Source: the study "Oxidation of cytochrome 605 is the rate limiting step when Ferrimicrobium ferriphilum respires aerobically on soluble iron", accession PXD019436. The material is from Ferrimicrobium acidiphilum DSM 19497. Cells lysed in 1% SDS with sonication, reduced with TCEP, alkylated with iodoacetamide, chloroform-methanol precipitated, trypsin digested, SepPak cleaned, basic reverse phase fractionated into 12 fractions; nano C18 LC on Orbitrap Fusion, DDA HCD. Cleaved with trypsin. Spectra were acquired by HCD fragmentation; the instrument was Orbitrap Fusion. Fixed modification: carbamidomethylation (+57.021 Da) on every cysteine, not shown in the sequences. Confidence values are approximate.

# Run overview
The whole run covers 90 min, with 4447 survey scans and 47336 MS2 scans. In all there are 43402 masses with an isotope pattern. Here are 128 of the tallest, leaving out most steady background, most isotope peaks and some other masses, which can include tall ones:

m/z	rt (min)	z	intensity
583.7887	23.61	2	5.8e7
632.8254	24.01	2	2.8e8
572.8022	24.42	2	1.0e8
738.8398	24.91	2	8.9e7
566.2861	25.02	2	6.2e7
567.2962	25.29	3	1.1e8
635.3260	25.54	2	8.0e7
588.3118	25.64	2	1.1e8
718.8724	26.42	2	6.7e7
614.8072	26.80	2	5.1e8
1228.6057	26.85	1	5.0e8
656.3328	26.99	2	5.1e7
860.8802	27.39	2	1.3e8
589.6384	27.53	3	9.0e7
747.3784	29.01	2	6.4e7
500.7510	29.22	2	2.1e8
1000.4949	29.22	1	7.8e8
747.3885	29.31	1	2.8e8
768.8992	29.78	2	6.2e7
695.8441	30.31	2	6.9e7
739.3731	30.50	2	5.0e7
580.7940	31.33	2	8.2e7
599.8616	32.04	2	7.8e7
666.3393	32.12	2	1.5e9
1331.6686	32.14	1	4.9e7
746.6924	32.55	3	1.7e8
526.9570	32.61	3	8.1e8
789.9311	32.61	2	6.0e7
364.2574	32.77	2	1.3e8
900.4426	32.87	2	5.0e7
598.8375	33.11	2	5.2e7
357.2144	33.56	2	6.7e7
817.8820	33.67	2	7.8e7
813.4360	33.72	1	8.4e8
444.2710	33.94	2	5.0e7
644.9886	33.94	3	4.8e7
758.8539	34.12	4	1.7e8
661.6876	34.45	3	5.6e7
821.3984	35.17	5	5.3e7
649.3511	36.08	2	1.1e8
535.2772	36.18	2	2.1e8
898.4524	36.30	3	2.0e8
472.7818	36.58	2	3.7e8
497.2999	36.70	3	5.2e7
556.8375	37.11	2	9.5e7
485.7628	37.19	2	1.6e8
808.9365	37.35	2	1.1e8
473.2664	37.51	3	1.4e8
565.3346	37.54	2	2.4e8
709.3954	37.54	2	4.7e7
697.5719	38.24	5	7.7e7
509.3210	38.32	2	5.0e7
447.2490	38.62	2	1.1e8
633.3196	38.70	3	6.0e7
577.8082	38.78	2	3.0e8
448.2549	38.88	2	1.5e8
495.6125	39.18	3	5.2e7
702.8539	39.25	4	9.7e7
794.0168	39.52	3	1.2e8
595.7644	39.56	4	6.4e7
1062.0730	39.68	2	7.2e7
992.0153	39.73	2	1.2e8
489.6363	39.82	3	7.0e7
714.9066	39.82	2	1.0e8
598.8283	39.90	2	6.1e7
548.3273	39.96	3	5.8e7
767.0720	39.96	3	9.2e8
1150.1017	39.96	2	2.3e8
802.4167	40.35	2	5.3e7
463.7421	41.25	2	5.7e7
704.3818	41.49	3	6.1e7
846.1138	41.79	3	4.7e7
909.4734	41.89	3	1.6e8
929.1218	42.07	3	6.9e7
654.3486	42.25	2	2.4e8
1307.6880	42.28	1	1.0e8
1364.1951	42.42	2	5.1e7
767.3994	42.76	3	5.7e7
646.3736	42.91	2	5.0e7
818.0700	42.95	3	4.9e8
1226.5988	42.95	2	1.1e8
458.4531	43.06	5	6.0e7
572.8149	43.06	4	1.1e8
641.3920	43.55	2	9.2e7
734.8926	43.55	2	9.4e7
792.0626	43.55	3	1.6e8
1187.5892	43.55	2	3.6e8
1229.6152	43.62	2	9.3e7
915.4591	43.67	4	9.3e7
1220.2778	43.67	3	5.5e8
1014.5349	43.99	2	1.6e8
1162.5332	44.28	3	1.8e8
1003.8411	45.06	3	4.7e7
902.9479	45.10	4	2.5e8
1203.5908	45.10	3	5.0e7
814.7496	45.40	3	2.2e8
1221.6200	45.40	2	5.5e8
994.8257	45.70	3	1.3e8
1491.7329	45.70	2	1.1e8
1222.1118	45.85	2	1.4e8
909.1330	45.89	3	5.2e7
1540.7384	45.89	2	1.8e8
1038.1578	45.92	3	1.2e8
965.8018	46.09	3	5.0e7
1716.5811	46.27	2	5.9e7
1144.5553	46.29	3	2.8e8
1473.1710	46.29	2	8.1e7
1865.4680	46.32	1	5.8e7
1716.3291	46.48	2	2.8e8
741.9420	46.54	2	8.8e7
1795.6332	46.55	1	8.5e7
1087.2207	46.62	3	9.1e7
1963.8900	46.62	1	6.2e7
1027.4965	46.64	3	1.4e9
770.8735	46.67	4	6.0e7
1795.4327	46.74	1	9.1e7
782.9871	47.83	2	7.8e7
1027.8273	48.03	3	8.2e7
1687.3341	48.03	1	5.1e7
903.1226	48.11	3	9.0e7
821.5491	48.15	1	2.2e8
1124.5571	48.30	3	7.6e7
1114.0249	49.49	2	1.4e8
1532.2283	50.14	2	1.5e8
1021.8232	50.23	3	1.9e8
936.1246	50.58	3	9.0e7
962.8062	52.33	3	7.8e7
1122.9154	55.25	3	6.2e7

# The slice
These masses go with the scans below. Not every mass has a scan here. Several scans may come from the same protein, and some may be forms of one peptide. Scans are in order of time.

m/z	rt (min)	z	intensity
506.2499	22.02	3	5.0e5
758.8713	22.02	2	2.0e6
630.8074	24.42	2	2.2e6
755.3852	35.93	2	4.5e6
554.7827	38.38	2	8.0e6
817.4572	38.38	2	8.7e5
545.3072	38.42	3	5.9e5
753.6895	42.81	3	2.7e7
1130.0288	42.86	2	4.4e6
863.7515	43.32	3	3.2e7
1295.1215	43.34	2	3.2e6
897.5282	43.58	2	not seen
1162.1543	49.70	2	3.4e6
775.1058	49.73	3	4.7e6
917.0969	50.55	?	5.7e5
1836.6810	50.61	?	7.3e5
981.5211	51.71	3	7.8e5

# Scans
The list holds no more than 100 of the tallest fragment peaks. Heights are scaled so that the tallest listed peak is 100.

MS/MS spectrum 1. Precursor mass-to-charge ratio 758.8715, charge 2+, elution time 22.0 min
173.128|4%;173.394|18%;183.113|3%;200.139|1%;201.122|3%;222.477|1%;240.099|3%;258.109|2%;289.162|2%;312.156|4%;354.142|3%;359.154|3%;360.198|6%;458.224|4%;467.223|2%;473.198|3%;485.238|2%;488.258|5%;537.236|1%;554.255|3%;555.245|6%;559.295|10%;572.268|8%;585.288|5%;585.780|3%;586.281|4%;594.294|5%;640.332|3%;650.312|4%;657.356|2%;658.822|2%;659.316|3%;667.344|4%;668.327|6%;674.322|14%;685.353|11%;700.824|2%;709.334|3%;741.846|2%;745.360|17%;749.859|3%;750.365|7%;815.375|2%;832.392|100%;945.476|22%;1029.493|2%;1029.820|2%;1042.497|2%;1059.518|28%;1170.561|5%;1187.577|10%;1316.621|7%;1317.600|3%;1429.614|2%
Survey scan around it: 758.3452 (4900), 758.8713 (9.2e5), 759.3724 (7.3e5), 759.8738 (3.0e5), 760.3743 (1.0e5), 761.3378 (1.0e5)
Ions assigned: y2 289.162; y3 360.198; y4 488.258; y5 559.295; y6 674.322; y7 745.360; y8 832.392; y9 945.476; y10 1059.518; y11 1187.577; y11++ 594.294; y12 1316.621; y13++ 709.334; b2 201.122; b4 458.224; b5 572.268; b6 685.353; b10 1029.493; y10-NH3 1042.497; y11-NH3 1170.561; y11-H2O++ 585.288; y11-NH3++ 585.780; y13-NH3++ 700.824; b2-H2O 183.113; b3-H2O 312.156; b5-H2O 554.255; b5-NH3 555.245; b6-H2O 667.344; b6-NH3 668.327; a2 173.128; a6 657.356; precursor-H2O++ 749.859; precursor-NH3++ 750.365; internal-EQ-H2O 240.099; internal-EQ 258.109; internal-TEQ 359.154; internal-TEQN 473.198; internal-EQNI 485.238; y11-NH3++ iso1 586.281
What it could be:
* VTEQNISADAQANR (confident, 99%)
Protein: Electron transfer flavoprotein subunit alpha (etfA, A0A0D8FSW0)

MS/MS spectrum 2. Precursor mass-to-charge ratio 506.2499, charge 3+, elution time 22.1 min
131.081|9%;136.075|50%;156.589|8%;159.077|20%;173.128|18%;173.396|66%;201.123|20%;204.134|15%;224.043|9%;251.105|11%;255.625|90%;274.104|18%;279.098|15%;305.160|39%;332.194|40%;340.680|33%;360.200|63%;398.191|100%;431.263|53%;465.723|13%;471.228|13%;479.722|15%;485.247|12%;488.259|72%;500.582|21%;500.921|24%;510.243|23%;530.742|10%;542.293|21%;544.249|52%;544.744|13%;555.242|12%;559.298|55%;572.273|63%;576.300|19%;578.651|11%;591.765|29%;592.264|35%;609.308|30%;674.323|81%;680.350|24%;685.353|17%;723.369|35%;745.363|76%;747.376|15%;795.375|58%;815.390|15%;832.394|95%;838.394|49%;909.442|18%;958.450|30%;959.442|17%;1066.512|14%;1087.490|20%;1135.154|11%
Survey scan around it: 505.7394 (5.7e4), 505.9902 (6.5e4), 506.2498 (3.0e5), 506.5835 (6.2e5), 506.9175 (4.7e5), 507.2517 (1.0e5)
Same neutral mass as scan 1, in a different charge state and at about the same time. The peaks in common include that scan's b5, b6, y3, y4, y5, y6, y7 and y8.
Ions assigned: y3 360.200; y4 488.259; y5 559.298; y6 674.323; y7 745.363; y8 832.394; b2 201.123; b5 572.273; b6 685.353; b9 958.450; y4-NH3 471.228; b5-NH3 555.242; a2 173.128; internal-SAD 274.104
What it could be:
* VTEQNISADAQANR (confident, 99%)
Protein: Electron transfer flavoprotein subunit alpha (etfA, A0A0D8FSW0)

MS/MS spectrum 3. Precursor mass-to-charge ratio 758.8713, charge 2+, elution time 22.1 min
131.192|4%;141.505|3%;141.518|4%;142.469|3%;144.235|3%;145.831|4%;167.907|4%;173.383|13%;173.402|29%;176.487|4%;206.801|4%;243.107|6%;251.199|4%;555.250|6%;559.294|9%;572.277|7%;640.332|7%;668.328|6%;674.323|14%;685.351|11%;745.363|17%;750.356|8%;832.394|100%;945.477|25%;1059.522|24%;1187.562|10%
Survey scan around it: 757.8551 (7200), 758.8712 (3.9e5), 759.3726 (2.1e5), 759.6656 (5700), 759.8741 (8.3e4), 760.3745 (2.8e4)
The same neutral mass as scan 2, at another charge and at about the same time. The peaks in common include that scan's b5, b6, y5, y6, y7 and y8.
Ions assigned: y5 559.294; y6 674.323; y7 745.363; y8 832.394; y9 945.477; y10 1059.522; y11 1187.562; b5 572.277; b6 685.351; b5-NH3 555.250; b6-NH3 668.328; precursor-NH3++ 750.356
What it could be:
* VTEQNISADAQANR (confident, 99%)
Protein: Electron transfer flavoprotein subunit alpha (etfA, A0A0D8FSW0)

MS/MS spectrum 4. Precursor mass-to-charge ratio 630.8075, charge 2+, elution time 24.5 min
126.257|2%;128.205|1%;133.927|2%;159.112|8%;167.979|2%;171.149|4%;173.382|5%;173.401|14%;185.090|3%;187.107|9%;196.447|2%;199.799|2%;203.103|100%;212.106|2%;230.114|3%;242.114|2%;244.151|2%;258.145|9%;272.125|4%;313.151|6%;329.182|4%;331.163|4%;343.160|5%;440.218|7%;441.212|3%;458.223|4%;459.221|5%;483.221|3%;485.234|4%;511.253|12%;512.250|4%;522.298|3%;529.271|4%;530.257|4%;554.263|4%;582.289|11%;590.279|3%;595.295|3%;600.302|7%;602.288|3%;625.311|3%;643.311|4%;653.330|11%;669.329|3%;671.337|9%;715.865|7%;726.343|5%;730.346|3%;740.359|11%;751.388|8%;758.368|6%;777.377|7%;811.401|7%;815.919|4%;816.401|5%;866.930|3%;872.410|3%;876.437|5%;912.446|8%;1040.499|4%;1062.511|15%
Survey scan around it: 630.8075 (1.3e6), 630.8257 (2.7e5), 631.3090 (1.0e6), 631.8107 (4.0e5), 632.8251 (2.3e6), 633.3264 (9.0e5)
Ions assigned: y2 203.103; y3 331.163; y6 590.279; b2 187.107; b3 258.145; b4 329.182; b5 458.223; b6 529.271; b7 600.302; b8 671.337; b9 758.368; y2-H2O 185.090; y3-H2O 313.151; y5-H2O 485.234; y7-H2O 643.311; b5-H2O 440.218; b6-H2O 511.253; b7-H2O 582.289; b8-H2O 653.330; b9-H2O 740.359; b10-H2O 811.401; b11-H2O 912.446; b12-H2O 1040.499; a2 159.112; internal-TQ 230.114; internal-AAE 272.125; internal-AAEA 343.160
What it could be:
* SVAAEAAASATQPS (confident, 99%)
Protein: Electron transfer flavoprotein subunit alpha (etfA, A0A0D8FSW0)

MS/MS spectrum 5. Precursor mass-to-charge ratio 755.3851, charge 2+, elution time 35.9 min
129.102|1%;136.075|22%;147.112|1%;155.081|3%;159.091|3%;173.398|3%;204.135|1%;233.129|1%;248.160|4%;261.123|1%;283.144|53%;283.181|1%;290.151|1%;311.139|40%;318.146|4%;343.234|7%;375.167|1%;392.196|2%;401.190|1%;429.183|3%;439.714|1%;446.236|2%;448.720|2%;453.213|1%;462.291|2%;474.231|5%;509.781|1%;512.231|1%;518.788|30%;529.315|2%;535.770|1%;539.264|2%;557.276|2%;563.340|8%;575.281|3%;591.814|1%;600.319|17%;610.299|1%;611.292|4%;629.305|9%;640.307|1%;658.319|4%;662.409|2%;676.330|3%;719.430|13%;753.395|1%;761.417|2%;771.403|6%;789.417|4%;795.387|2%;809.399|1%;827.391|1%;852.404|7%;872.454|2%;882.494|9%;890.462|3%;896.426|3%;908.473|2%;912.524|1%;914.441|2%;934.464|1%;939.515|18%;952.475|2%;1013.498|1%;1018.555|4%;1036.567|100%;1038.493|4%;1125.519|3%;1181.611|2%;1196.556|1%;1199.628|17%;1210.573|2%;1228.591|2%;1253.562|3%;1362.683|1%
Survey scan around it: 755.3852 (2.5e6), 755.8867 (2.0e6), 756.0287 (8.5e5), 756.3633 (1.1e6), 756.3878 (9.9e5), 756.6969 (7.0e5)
Ions assigned: y1 147.112; y2 248.160; y4 462.291; y5 563.340; y6 662.409; y7 719.430; y8 882.494; y9 939.515; y10 1036.567; y10++ 518.788; y11 1199.628; y11++ 600.319; y12 1362.683; b2 311.139; y1-H2O 129.102; y3-H2O 343.234; y10-H2O 1018.555; y10-H2O++ 509.781; y11-H2O 1181.611; a2 283.144; internal-PG 155.081; internal-YP-CO 233.129; internal-YP 261.123; internal-YPG 318.146; internal-PGYG 375.167; internal-PGYGV 474.231; internal-PGYGVT 575.281; imm(Y) 136.075
What it could be:
* FYYPGYGVTTITK (confident, 99%)
Protein: Cytochrome c oxidase subunit 2 (ctaC1, A0A0D8FYN9)

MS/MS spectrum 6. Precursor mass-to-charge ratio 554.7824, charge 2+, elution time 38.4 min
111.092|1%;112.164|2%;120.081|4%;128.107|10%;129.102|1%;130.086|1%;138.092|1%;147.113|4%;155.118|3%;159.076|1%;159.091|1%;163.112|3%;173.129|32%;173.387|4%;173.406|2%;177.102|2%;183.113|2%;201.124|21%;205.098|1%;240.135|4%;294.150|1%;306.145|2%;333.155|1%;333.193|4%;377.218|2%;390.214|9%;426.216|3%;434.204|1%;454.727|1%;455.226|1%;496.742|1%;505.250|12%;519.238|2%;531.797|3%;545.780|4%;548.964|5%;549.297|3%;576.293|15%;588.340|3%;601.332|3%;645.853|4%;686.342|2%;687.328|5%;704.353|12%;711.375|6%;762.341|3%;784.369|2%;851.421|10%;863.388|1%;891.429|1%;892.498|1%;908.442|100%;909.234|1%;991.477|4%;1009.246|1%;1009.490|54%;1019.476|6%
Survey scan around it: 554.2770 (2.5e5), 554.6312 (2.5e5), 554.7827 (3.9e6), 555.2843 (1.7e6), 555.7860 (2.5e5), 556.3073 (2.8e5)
Ions assigned: y1 147.113; y2 333.193; y3 390.214; y4 576.293; y5 704.353; y6 851.421; y6++ 426.216; y7 908.442; y7++ 454.727; y8 1009.490; y8++ 505.250; b2 201.124; y1-H2O 129.102; y1-NH3 130.086; y5-NH3 687.328; y8-H2O 991.477; b2-H2O 183.113; b3-H2O 240.135; a2 173.129; precursor-H2O++ 545.780; internal-TG 159.076; internal-GF-CO 177.102; internal-GF 205.098; internal-TGF 306.145; internal-GFQ 333.155; internal-TGFQ 434.204; internal-GFQW 519.238; imm(F) 120.081; imm(W) 159.091; y7++ iso1 455.226
What it could be:
* VTGFQWGWK (confident, 99%)
Protein: Cytochrome c oxidase subunit 2 (ctaC1, A0A0D8FYN9)

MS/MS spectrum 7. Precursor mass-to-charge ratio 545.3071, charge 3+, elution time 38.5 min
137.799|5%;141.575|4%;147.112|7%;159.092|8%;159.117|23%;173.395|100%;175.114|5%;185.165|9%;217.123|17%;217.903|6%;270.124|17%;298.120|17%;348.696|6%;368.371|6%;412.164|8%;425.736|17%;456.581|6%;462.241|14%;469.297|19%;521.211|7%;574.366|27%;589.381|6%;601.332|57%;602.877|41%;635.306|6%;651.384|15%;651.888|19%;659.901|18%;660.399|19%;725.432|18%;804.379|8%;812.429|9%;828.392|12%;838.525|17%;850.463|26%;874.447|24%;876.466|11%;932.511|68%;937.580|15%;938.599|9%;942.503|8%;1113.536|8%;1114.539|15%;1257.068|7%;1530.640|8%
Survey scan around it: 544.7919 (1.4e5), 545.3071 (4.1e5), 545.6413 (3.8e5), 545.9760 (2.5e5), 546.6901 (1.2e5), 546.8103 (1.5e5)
Ions assigned: y1 147.112; y6 725.432; y7 838.525; y8 937.580; y8++ 469.297; y10++ 574.366; y11++ 602.877; y12++ 659.901; y12-NH3++ 651.384; b2-H2O 298.120; b3-H2O 412.164; imm(W) 159.092; y12-NH3++ iso1 651.888; y12++ iso1 660.399
What it could be:
* EWNGPIVIHVLTQK (confident, 99%)
Protein: 1-deoxy-D-xylulose-5-phosphate synthase (dxs, A0A0D8FYS9)

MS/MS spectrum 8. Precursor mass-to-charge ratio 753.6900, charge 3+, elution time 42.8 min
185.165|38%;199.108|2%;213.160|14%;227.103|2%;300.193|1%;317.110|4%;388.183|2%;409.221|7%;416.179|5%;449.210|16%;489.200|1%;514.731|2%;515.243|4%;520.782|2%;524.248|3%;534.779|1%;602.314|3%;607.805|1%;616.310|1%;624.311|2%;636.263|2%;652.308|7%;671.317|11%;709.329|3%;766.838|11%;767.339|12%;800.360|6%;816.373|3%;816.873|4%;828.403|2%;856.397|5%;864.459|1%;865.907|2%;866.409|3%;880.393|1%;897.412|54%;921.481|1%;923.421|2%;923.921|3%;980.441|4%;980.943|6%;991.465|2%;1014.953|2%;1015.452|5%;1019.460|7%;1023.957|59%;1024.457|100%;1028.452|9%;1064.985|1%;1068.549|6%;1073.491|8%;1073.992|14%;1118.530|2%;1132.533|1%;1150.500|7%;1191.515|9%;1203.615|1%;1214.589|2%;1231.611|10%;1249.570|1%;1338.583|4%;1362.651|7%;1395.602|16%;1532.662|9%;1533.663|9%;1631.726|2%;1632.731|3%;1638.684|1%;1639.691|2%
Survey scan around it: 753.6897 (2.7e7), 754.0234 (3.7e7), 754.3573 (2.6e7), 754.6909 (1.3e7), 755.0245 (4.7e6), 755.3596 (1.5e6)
Ions assigned: y3 409.221; y4 524.248; y5 671.317; y6 800.360; y7 897.412; y7++ 449.210; y8 1028.452; y8++ 514.731; y9 1191.515; y10 1338.583; y11 1395.602; y12 1532.662; y12++ 766.838; y13 1631.726; y13++ 816.373; y14++ 865.907; y15++ 923.421; y16++ 980.441; y17++ 1023.957; y18++ 1073.491; b2 213.160; b3 300.193; b8 864.459; b9 921.481; b10 1068.549; b10++ 534.779; b11 1231.611; b11++ 616.310; b12 1362.651; y7-NH3 880.393; y17-H2O++ 1014.953; y17-NH3++ 1015.452; y18-NH3++ 1064.985; b11-NH3 1214.589; a2 185.165; a11 1203.615; internal-PE-CO 199.108; internal-PE 227.103; internal-SND 317.110; internal-VSND 416.179; internal-PEFD 489.200; y12++ iso1 767.339; y13++ iso1 816.873; y14++ iso1 866.409; y15++ iso1 923.921; y16++ iso1 980.943; y17++ iso1 1024.457; y18++ iso1 1073.992; y12 iso1 1533.663; y13 iso1 1632.731
What it could be:
* LVSNDVVHGFYMPEFDFSR (confident, 99%)
Protein: Cytochrome c oxidase subunit 2 (ctaC1, A0A0D8FYN9)

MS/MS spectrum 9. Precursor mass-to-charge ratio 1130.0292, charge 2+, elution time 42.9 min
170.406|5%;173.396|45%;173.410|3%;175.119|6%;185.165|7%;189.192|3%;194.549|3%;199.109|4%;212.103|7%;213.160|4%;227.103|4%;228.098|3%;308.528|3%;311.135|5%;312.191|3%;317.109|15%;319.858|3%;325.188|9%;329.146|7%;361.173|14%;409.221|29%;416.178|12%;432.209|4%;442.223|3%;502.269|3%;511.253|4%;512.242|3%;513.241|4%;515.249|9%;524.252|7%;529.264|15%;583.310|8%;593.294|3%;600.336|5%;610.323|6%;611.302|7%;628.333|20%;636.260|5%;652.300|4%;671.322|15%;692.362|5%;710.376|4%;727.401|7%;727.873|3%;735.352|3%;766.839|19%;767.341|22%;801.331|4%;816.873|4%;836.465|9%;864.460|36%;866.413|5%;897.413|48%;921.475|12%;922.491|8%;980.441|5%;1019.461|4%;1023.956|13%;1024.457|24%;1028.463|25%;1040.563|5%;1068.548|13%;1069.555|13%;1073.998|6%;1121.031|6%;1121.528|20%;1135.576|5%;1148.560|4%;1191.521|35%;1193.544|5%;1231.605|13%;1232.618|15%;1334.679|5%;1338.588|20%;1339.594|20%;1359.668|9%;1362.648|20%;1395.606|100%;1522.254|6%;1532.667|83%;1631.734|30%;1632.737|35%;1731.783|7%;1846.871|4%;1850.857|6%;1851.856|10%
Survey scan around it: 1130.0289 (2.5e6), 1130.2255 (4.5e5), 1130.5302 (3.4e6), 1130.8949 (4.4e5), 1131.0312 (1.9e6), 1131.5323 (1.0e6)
Same neutral mass as scan 8, at another charge and at about the same time. Recurring here: that scan's y9, y10, y11, y12, y12++, y13, y16++ and y17++.
Ions assigned: y1 175.119; y3 409.221; y4 524.252; y5 671.322; y7 897.413; y8 1028.463; y9 1191.521; y10 1338.588; y11 1395.606; y12 1532.667; y12++ 766.839; y13 1631.734; y16++ 980.441; y17++ 1023.956; b2 213.160; b5 529.264; b6 628.333; b7 727.401; b8 864.460; b9 921.475; b10 1068.548; b11 1231.605; b12 1362.648; b16 1850.857; b5-H2O 511.253; b5-NH3 512.242; b6-H2O 610.323; b6-NH3 611.302; b7-NH3 710.376; a2 185.165; a6 600.336; a8 836.465; precursor-H2O++ 1121.031; precursor-NH3++ 1121.528; internal-PE-CO 199.109; internal-PE 227.103; internal-SND 317.109; internal-NDV 329.146; internal-VSND 416.178; y12++ iso1 767.341; y17++ iso1 1024.457; b10 iso1 1069.555; b11 iso1 1232.618; y10 iso1 1339.594; y13 iso1 1632.737; b16 iso1 1851.856
What it could be:
* LVSNDVVHGFYMPEFDFSR (confident, 99%)
Protein: Cytochrome c oxidase subunit 2 (ctaC1, A0A0D8FYN9)

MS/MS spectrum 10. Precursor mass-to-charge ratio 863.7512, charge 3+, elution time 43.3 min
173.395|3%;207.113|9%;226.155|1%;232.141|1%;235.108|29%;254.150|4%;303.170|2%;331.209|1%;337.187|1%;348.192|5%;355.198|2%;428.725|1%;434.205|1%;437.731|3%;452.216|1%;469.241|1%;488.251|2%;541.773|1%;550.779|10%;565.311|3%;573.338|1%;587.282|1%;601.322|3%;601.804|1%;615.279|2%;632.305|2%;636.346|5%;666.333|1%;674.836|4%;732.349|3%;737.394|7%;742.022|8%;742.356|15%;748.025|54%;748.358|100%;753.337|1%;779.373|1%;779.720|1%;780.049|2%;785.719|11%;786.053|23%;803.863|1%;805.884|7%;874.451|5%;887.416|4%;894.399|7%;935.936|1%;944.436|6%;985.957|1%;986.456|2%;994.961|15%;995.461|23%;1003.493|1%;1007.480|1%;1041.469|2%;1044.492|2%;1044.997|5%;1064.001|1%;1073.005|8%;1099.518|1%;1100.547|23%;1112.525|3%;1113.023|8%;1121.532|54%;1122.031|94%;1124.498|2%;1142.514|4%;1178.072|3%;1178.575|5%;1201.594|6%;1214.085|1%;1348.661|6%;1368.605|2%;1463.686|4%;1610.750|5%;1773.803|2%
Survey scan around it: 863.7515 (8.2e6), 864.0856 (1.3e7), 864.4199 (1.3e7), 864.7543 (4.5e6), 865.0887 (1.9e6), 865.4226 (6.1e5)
Ions assigned: y2 232.141; y3 331.209; y5 565.311; y6 636.346; y7 737.394; y8 874.451; y8++ 437.731; y9 1003.493; y10 1100.547; y10++ 550.779; y11 1201.594; y12 1348.661; y12++ 674.836; y13 1463.686; y13++ 732.349; y14 1610.750; y14++ 805.884; y15++ 887.416; y16++ 944.436; y17++ 994.961; y18++ 1044.492; y19++ 1073.005; y20++ 1121.532; y20+++ 748.025; y21++ 1178.072; y21+++ 785.719; b2 235.108; b3 348.192; y8-H2O++ 428.725; y10-H2O++ 541.773; y17-H2O++ 985.957; y19-H2O++ 1064.001; y20-H2O++ 1112.525; y20-NH3++ 1113.023; a2 207.113; internal-PGV 254.150; internal-PGVT 355.198; internal-PGVTN 469.241; internal-PGVTNY 632.305; y20+++ iso1 748.358; y21+++ iso1 786.053; y17-H2O++ iso1 986.456; y17++ iso1 995.461; y18++ iso1 1044.997; y20++ iso1 1122.031; y21++ iso1 1178.575
What it could be:
* YALPGVTNYFDFTPQ[Deamidated]HTASFVGR (confident, 99%)
Protein: Cytochrome c oxidase subunit 2 (ctaC1, A0A0D8FYN9)

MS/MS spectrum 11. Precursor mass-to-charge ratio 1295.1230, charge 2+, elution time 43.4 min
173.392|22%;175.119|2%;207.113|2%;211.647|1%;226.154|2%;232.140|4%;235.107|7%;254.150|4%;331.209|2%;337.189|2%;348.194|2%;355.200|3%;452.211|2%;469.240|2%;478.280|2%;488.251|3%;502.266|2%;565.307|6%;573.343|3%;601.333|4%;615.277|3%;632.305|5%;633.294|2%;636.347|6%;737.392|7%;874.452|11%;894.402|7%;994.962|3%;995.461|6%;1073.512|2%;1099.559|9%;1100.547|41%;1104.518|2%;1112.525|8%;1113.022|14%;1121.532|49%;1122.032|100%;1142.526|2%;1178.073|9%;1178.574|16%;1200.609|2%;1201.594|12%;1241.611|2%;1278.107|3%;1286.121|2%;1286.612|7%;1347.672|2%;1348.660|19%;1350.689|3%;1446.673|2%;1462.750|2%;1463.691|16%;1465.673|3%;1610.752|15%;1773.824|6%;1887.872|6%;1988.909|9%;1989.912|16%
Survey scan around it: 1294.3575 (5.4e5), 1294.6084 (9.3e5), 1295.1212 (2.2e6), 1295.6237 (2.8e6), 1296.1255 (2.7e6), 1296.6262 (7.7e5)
Same neutral mass as scan 10, at another charge and at about the same time. Recurring here: that scan's y10, y11, y12, y13, y14, y17++, y20++ and y21++.
Ions assigned: y1 175.119; y2 232.140; y3 331.209; y4 478.280; y5 565.307; y6 636.347; y7 737.392; y8 874.452; y10 1100.547; y11 1201.594; y12 1348.660; y13 1463.691; y14 1610.752; y15 1773.824; y16 1887.872; y17 1988.909; y17++ 994.962; y20++ 1121.532; y21++ 1178.073; b2 235.107; b3 348.194; b5 502.266; b6 601.333; y13-NH3 1446.673; y20-H2O++ 1112.525; y20-NH3++ 1113.022; a2 207.113; a6 573.343; precursor-H2O++ 1286.121; precursor-NH3++ 1286.612; internal-PGV 254.150; internal-PGVT 355.200; internal-PGVTN 469.240; internal-PGVTNY 632.305; y17++ iso1 995.461; y20++ iso1 1122.032; y21++ iso1 1178.574; y17 iso1 1989.912
What it could be:
* YALPGVTNYFDFTPQ[Deamidated]HTASFVGR (confident, 98%)
Protein: Cytochrome c oxidase subunit 2 (ctaC1, A0A0D8FYN9)

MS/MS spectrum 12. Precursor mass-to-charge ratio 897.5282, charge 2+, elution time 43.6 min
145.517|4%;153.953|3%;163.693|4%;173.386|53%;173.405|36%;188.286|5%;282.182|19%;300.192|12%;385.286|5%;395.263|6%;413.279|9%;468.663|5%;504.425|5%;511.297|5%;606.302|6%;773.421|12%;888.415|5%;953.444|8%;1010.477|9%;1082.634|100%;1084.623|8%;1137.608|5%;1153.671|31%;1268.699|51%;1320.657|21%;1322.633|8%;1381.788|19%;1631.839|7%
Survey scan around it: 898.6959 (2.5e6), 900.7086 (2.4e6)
Ions assigned: y7 773.421; y10 1082.634; y11 1153.671; y12 1268.699; y13 1381.788; b3 300.192; b4 413.279; b3-H2O 282.182; b4-H2O 395.263
What it could be:
* LSVLLDAPVLTNAVNVR (probable, 90%)
Protein: Electron transfer flavoprotein subunit alpha (etfA, A0A0D8FSW0)

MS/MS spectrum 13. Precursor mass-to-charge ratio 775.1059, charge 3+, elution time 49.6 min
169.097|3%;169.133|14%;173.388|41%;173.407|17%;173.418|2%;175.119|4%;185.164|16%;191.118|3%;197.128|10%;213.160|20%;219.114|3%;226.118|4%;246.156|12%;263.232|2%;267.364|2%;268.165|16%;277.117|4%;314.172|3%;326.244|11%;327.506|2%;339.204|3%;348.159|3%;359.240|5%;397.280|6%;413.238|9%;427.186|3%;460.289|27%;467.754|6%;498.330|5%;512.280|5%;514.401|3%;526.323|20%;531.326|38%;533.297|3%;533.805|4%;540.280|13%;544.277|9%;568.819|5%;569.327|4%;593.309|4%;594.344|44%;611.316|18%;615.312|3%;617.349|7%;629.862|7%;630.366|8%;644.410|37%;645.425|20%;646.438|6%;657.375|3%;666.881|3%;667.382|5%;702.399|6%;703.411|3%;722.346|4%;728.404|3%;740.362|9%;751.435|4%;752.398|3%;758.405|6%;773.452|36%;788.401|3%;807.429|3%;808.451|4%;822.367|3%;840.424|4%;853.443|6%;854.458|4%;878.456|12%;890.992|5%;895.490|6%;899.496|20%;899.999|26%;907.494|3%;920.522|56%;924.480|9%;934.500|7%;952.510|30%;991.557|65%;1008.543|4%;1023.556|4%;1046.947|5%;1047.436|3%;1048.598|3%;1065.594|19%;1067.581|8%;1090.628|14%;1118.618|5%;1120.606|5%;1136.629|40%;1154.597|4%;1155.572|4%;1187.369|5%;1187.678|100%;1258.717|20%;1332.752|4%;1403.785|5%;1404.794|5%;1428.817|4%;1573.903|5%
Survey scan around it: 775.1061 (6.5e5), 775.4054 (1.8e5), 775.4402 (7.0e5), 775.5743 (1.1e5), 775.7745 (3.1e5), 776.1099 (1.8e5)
Ions assigned: y1 175.119; y2 246.156; y3 359.240; y4 460.289; y5 531.326; y6 644.410; y7 773.452; y8 920.522; y9 991.557; y10 1090.628; y11 1187.678; y11++ 594.344; y12 1258.717; y12++ 629.862; y14 1428.817; y18++ 899.496; b2 213.160; b3 326.244; b4 397.280; b5 526.323; b7 751.435; b8 808.451; b9 895.490; b10 952.510; b11 1065.594; b12 1136.629; b14 1332.752; b15 1403.785; y18-NH3++ 890.992; b9-NH3 878.456; b10-H2O 934.500; b12-H2O 1118.618; a2 185.164; a5 498.330; internal-AP 169.097; internal-PV-CO 169.133; internal-AF-CO 191.118; internal-PV 197.128; internal-AF 219.114; internal-PQ 226.118; internal-APV 268.165; internal-FE 277.117; internal-LAE 314.172; internal-GIAP 339.204; internal-PQGSGI 540.280; internal-PVAFE 544.277; y12++ iso1 630.366; y18++ iso1 899.999; b15 iso1 1404.794
What it could be:
* VILAEPQGSGIAPVAFELATLAR (confident, 99%)
Protein: Electron transfer flavoprotein subunit alpha (etfA, A0A0D8FSW0)

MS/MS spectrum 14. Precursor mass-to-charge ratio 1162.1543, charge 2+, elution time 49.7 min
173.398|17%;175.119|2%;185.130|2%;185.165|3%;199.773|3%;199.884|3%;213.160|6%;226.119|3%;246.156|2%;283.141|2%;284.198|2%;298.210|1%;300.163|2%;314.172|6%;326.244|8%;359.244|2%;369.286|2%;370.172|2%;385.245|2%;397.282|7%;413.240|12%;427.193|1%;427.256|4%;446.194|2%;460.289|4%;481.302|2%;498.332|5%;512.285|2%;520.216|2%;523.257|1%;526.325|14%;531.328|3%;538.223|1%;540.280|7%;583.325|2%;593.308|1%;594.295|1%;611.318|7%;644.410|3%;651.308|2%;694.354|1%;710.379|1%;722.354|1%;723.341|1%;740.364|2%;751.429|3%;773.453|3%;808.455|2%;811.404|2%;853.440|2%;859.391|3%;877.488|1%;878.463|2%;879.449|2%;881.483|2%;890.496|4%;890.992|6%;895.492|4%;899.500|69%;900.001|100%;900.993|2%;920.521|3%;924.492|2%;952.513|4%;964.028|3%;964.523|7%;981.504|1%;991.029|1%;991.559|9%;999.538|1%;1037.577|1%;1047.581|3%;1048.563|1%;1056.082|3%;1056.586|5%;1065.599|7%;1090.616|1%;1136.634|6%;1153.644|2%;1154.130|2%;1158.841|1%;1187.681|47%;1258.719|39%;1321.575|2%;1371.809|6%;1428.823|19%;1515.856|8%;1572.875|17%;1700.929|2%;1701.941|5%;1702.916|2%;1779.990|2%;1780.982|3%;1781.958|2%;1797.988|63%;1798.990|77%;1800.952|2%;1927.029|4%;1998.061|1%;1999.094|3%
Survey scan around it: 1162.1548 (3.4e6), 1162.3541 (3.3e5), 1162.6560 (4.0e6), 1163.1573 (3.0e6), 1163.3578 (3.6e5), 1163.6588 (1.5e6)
Same neutral mass as scan 13, at another charge and at about the same time. Shared peaks include scan 13's y6, y7, y8, y9, y11, y12, y14 and y18++.
Ions assigned: y1 175.119; y2 246.156; y3 359.244; y4 460.289; y5 531.328; y6 644.410; y7 773.453; y8 920.521; y9 991.559; y11 1187.681; y12 1258.719; y13 1371.809; y14 1428.823; y15 1515.856; y16 1572.875; y17 1700.929; y18 1797.988; y18++ 899.500; y19 1927.029; y19++ 964.028; y20 1998.061; y20++ 999.538; y21++ 1056.082; b2 213.160; b3 326.244; b4 397.282; b5 526.325; b7 751.429; b8 808.455; b9 895.492; b10 952.513; b11 1065.599; b12 1136.634; y18-H2O 1779.990; y18-H2O++ 890.496; y18-NH3++ 890.992; y20-NH3++ 991.029; b9-H2O 877.488; b9-NH3 878.463; b11-H2O 1047.581; b11-NH3 1048.563; a2 185.165; a4 369.286; a5 498.332; precursor-NH3++ 1153.644; internal-LA 185.130; internal-PQ 226.119; internal-PQG 283.141; internal-ILA 298.210; internal-LAE 314.172; internal-PQGS 370.172; internal-PQGSG 427.193; internal-ILAE 427.256; internal-PQGSGI 540.280; y18++ iso1 900.001; y21++ iso1 1056.586; y18-H2O iso1 1780.982; y18 iso1 1798.990
What it could be:
* VILAEPQGSGIAPVAFELATLAR (confident, 99%)
Protein: Electron transfer flavoprotein subunit alpha (etfA, A0A0D8FSW0)

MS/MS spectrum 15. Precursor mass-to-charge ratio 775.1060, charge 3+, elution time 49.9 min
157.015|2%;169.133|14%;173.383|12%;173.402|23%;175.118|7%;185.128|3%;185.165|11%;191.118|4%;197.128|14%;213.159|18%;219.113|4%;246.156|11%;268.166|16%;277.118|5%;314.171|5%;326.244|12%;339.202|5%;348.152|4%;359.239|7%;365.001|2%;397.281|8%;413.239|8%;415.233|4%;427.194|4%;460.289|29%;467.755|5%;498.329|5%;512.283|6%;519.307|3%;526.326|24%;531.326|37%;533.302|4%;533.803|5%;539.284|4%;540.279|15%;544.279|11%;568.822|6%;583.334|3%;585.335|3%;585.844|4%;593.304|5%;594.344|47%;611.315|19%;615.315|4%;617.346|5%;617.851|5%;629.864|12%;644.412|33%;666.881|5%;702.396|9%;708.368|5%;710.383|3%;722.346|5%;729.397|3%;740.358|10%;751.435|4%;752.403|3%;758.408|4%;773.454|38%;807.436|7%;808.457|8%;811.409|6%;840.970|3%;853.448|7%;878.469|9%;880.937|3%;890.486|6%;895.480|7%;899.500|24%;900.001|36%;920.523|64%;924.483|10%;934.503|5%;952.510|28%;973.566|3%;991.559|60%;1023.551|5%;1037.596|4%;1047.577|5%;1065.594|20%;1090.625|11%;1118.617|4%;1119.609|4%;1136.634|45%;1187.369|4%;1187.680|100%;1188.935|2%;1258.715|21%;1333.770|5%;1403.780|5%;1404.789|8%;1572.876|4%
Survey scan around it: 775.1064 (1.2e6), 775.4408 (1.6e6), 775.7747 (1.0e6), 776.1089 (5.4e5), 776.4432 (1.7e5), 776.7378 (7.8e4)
Same precursor as scan 13 and at about the same time. Shared peaks include that scan's y8, y9, y10, y11, y11++, y12, y12++ and y18++.
Ions assigned: y1 175.118; y2 246.156; y3 359.239; y4 460.289; y5 531.326; y6 644.412; y7 773.454; y8 920.523; y9 991.559; y10 1090.625; y11 1187.680; y11++ 594.344; y12 1258.715; y12++ 629.864; y16 1572.876; y18++ 899.500; b2 213.159; b3 326.244; b4 397.281; b5 526.326; b7 751.435; b8 808.457; b10 952.510; b11 1065.594; b12 1136.634; b15 1403.780; y11-H2O++ 585.335; y18-H2O++ 890.486; b9-NH3 878.469; b10-H2O 934.503; b11-H2O 1047.577; b12-H2O 1118.617; b12-NH3 1119.609; a2 185.165; a5 498.329; a11 1037.596; internal-PV-CO 169.133; internal-LA 185.128; internal-AF-CO 191.118; internal-PV 197.128; internal-AF 219.113; internal-APV 268.166; internal-FE 277.118; internal-LAE 314.171; internal-GIAP 339.202; internal-PVAF 415.233; internal-PQGSG 427.194; internal-PQGSGI 540.279; internal-PVAFE 544.279; y18++ iso1 900.001
What it could be:
* VILAEPQGSGIAPVAFELATLAR (confident, 99%)
Protein: Electron transfer flavoprotein subunit alpha (etfA, A0A0D8FSW0)

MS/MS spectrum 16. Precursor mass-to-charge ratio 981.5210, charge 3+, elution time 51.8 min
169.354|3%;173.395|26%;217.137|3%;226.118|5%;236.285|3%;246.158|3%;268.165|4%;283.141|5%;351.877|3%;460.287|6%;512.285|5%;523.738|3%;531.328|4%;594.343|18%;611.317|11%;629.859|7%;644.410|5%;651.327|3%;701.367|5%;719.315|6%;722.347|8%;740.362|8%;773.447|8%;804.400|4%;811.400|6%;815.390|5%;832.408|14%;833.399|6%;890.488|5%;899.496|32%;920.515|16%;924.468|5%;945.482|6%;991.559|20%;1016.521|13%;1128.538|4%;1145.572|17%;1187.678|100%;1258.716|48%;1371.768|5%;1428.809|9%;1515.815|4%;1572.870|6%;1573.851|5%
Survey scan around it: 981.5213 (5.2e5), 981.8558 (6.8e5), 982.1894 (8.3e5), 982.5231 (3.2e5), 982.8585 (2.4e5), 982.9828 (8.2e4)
Compared with scan 15, this peptide measures about 619.24 Da heavier. Shared peaks include that scan's y8, y9, y11, y11++, y12, y12++, y16 and y18++. Shifted by that mass: that scan's b2 to 832.408 (b7 here), b3 to 945.482 (b8 here), b4 to 1016.521 (b9 here), b5 to 1145.572 (b10 here).
Ions assigned: y2 246.158; y4 460.287; y5 531.328; y6 644.410; y7 773.447; y8 920.515; y9 991.559; y11 1187.678; y11++ 594.343; y12 1258.716; y12++ 629.859; y14 1428.809; y16 1572.870; y18++ 899.496; b6 719.315; b7 832.408; b8 945.482; b9 1016.521; b10 1145.572; y18-H2O++ 890.488; b7-NH3 815.390; b10-NH3 1128.538; a2 217.137; internal-PQ 226.118; internal-APV 268.165; internal-PQG 283.141
What it could be:
* MITNCVILAEPQGSGIAPVAFELATLAR (confident, 99%)
Protein: Electron transfer flavoprotein subunit alpha (etfA, A0A0D8FSW0)

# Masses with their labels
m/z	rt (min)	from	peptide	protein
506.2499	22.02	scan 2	VTEQNISADAQANR	etfA
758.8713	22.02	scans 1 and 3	VTEQNISADAQANR	etfA
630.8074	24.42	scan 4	SVAAEAAASATQPS	etfA
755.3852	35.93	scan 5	FYYPGYGVTTITK	ctaC1
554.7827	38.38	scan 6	VTGFQWGWK	ctaC1
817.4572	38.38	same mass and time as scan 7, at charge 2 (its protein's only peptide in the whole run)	EWNGPIVIHVLTQK	dxs (rests on one peptide)
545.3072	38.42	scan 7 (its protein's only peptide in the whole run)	EWNGPIVIHVLTQK	dxs (rests on one peptide)
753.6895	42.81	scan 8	LVSNDVVHGFYMPEFDFSR	ctaC1
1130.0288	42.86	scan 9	LVSNDVVHGFYMPEFDFSR	ctaC1
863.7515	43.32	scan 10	YALPGVTNYFDFTPQ[Deamidated]HTASFVGR	ctaC1
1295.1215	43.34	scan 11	YALPGVTNYFDFTPQ[Deamidated]HTASFVGR	ctaC1
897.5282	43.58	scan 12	LSVLLDAPVLTNAVNVR	etfA
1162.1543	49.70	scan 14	VILAEPQGSGIAPVAFELATLAR	etfA
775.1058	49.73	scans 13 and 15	VILAEPQGSGIAPVAFELATLAR	etfA
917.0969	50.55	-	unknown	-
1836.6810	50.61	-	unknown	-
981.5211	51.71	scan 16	MITNCVILAEPQGSGIAPVAFELATLAR	etfA

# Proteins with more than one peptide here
- Scans 1, 2, 3, 4, 12, 13, 14, 15 and 16: 5 peptides of Electron transfer flavoprotein subunit alpha (etfA, A0A0D8FSW0). These scans cover residues 1-28, 104-120 and 156-183 of its 323 residues.
- Scans 5, 6, 8, 9, 10 and 11: 4 peptides of Cytochrome c oxidase subunit 2 (ctaC1, A0A0D8FYN9). These scans cover residues 142-163 and 183-224 of its 258 residues.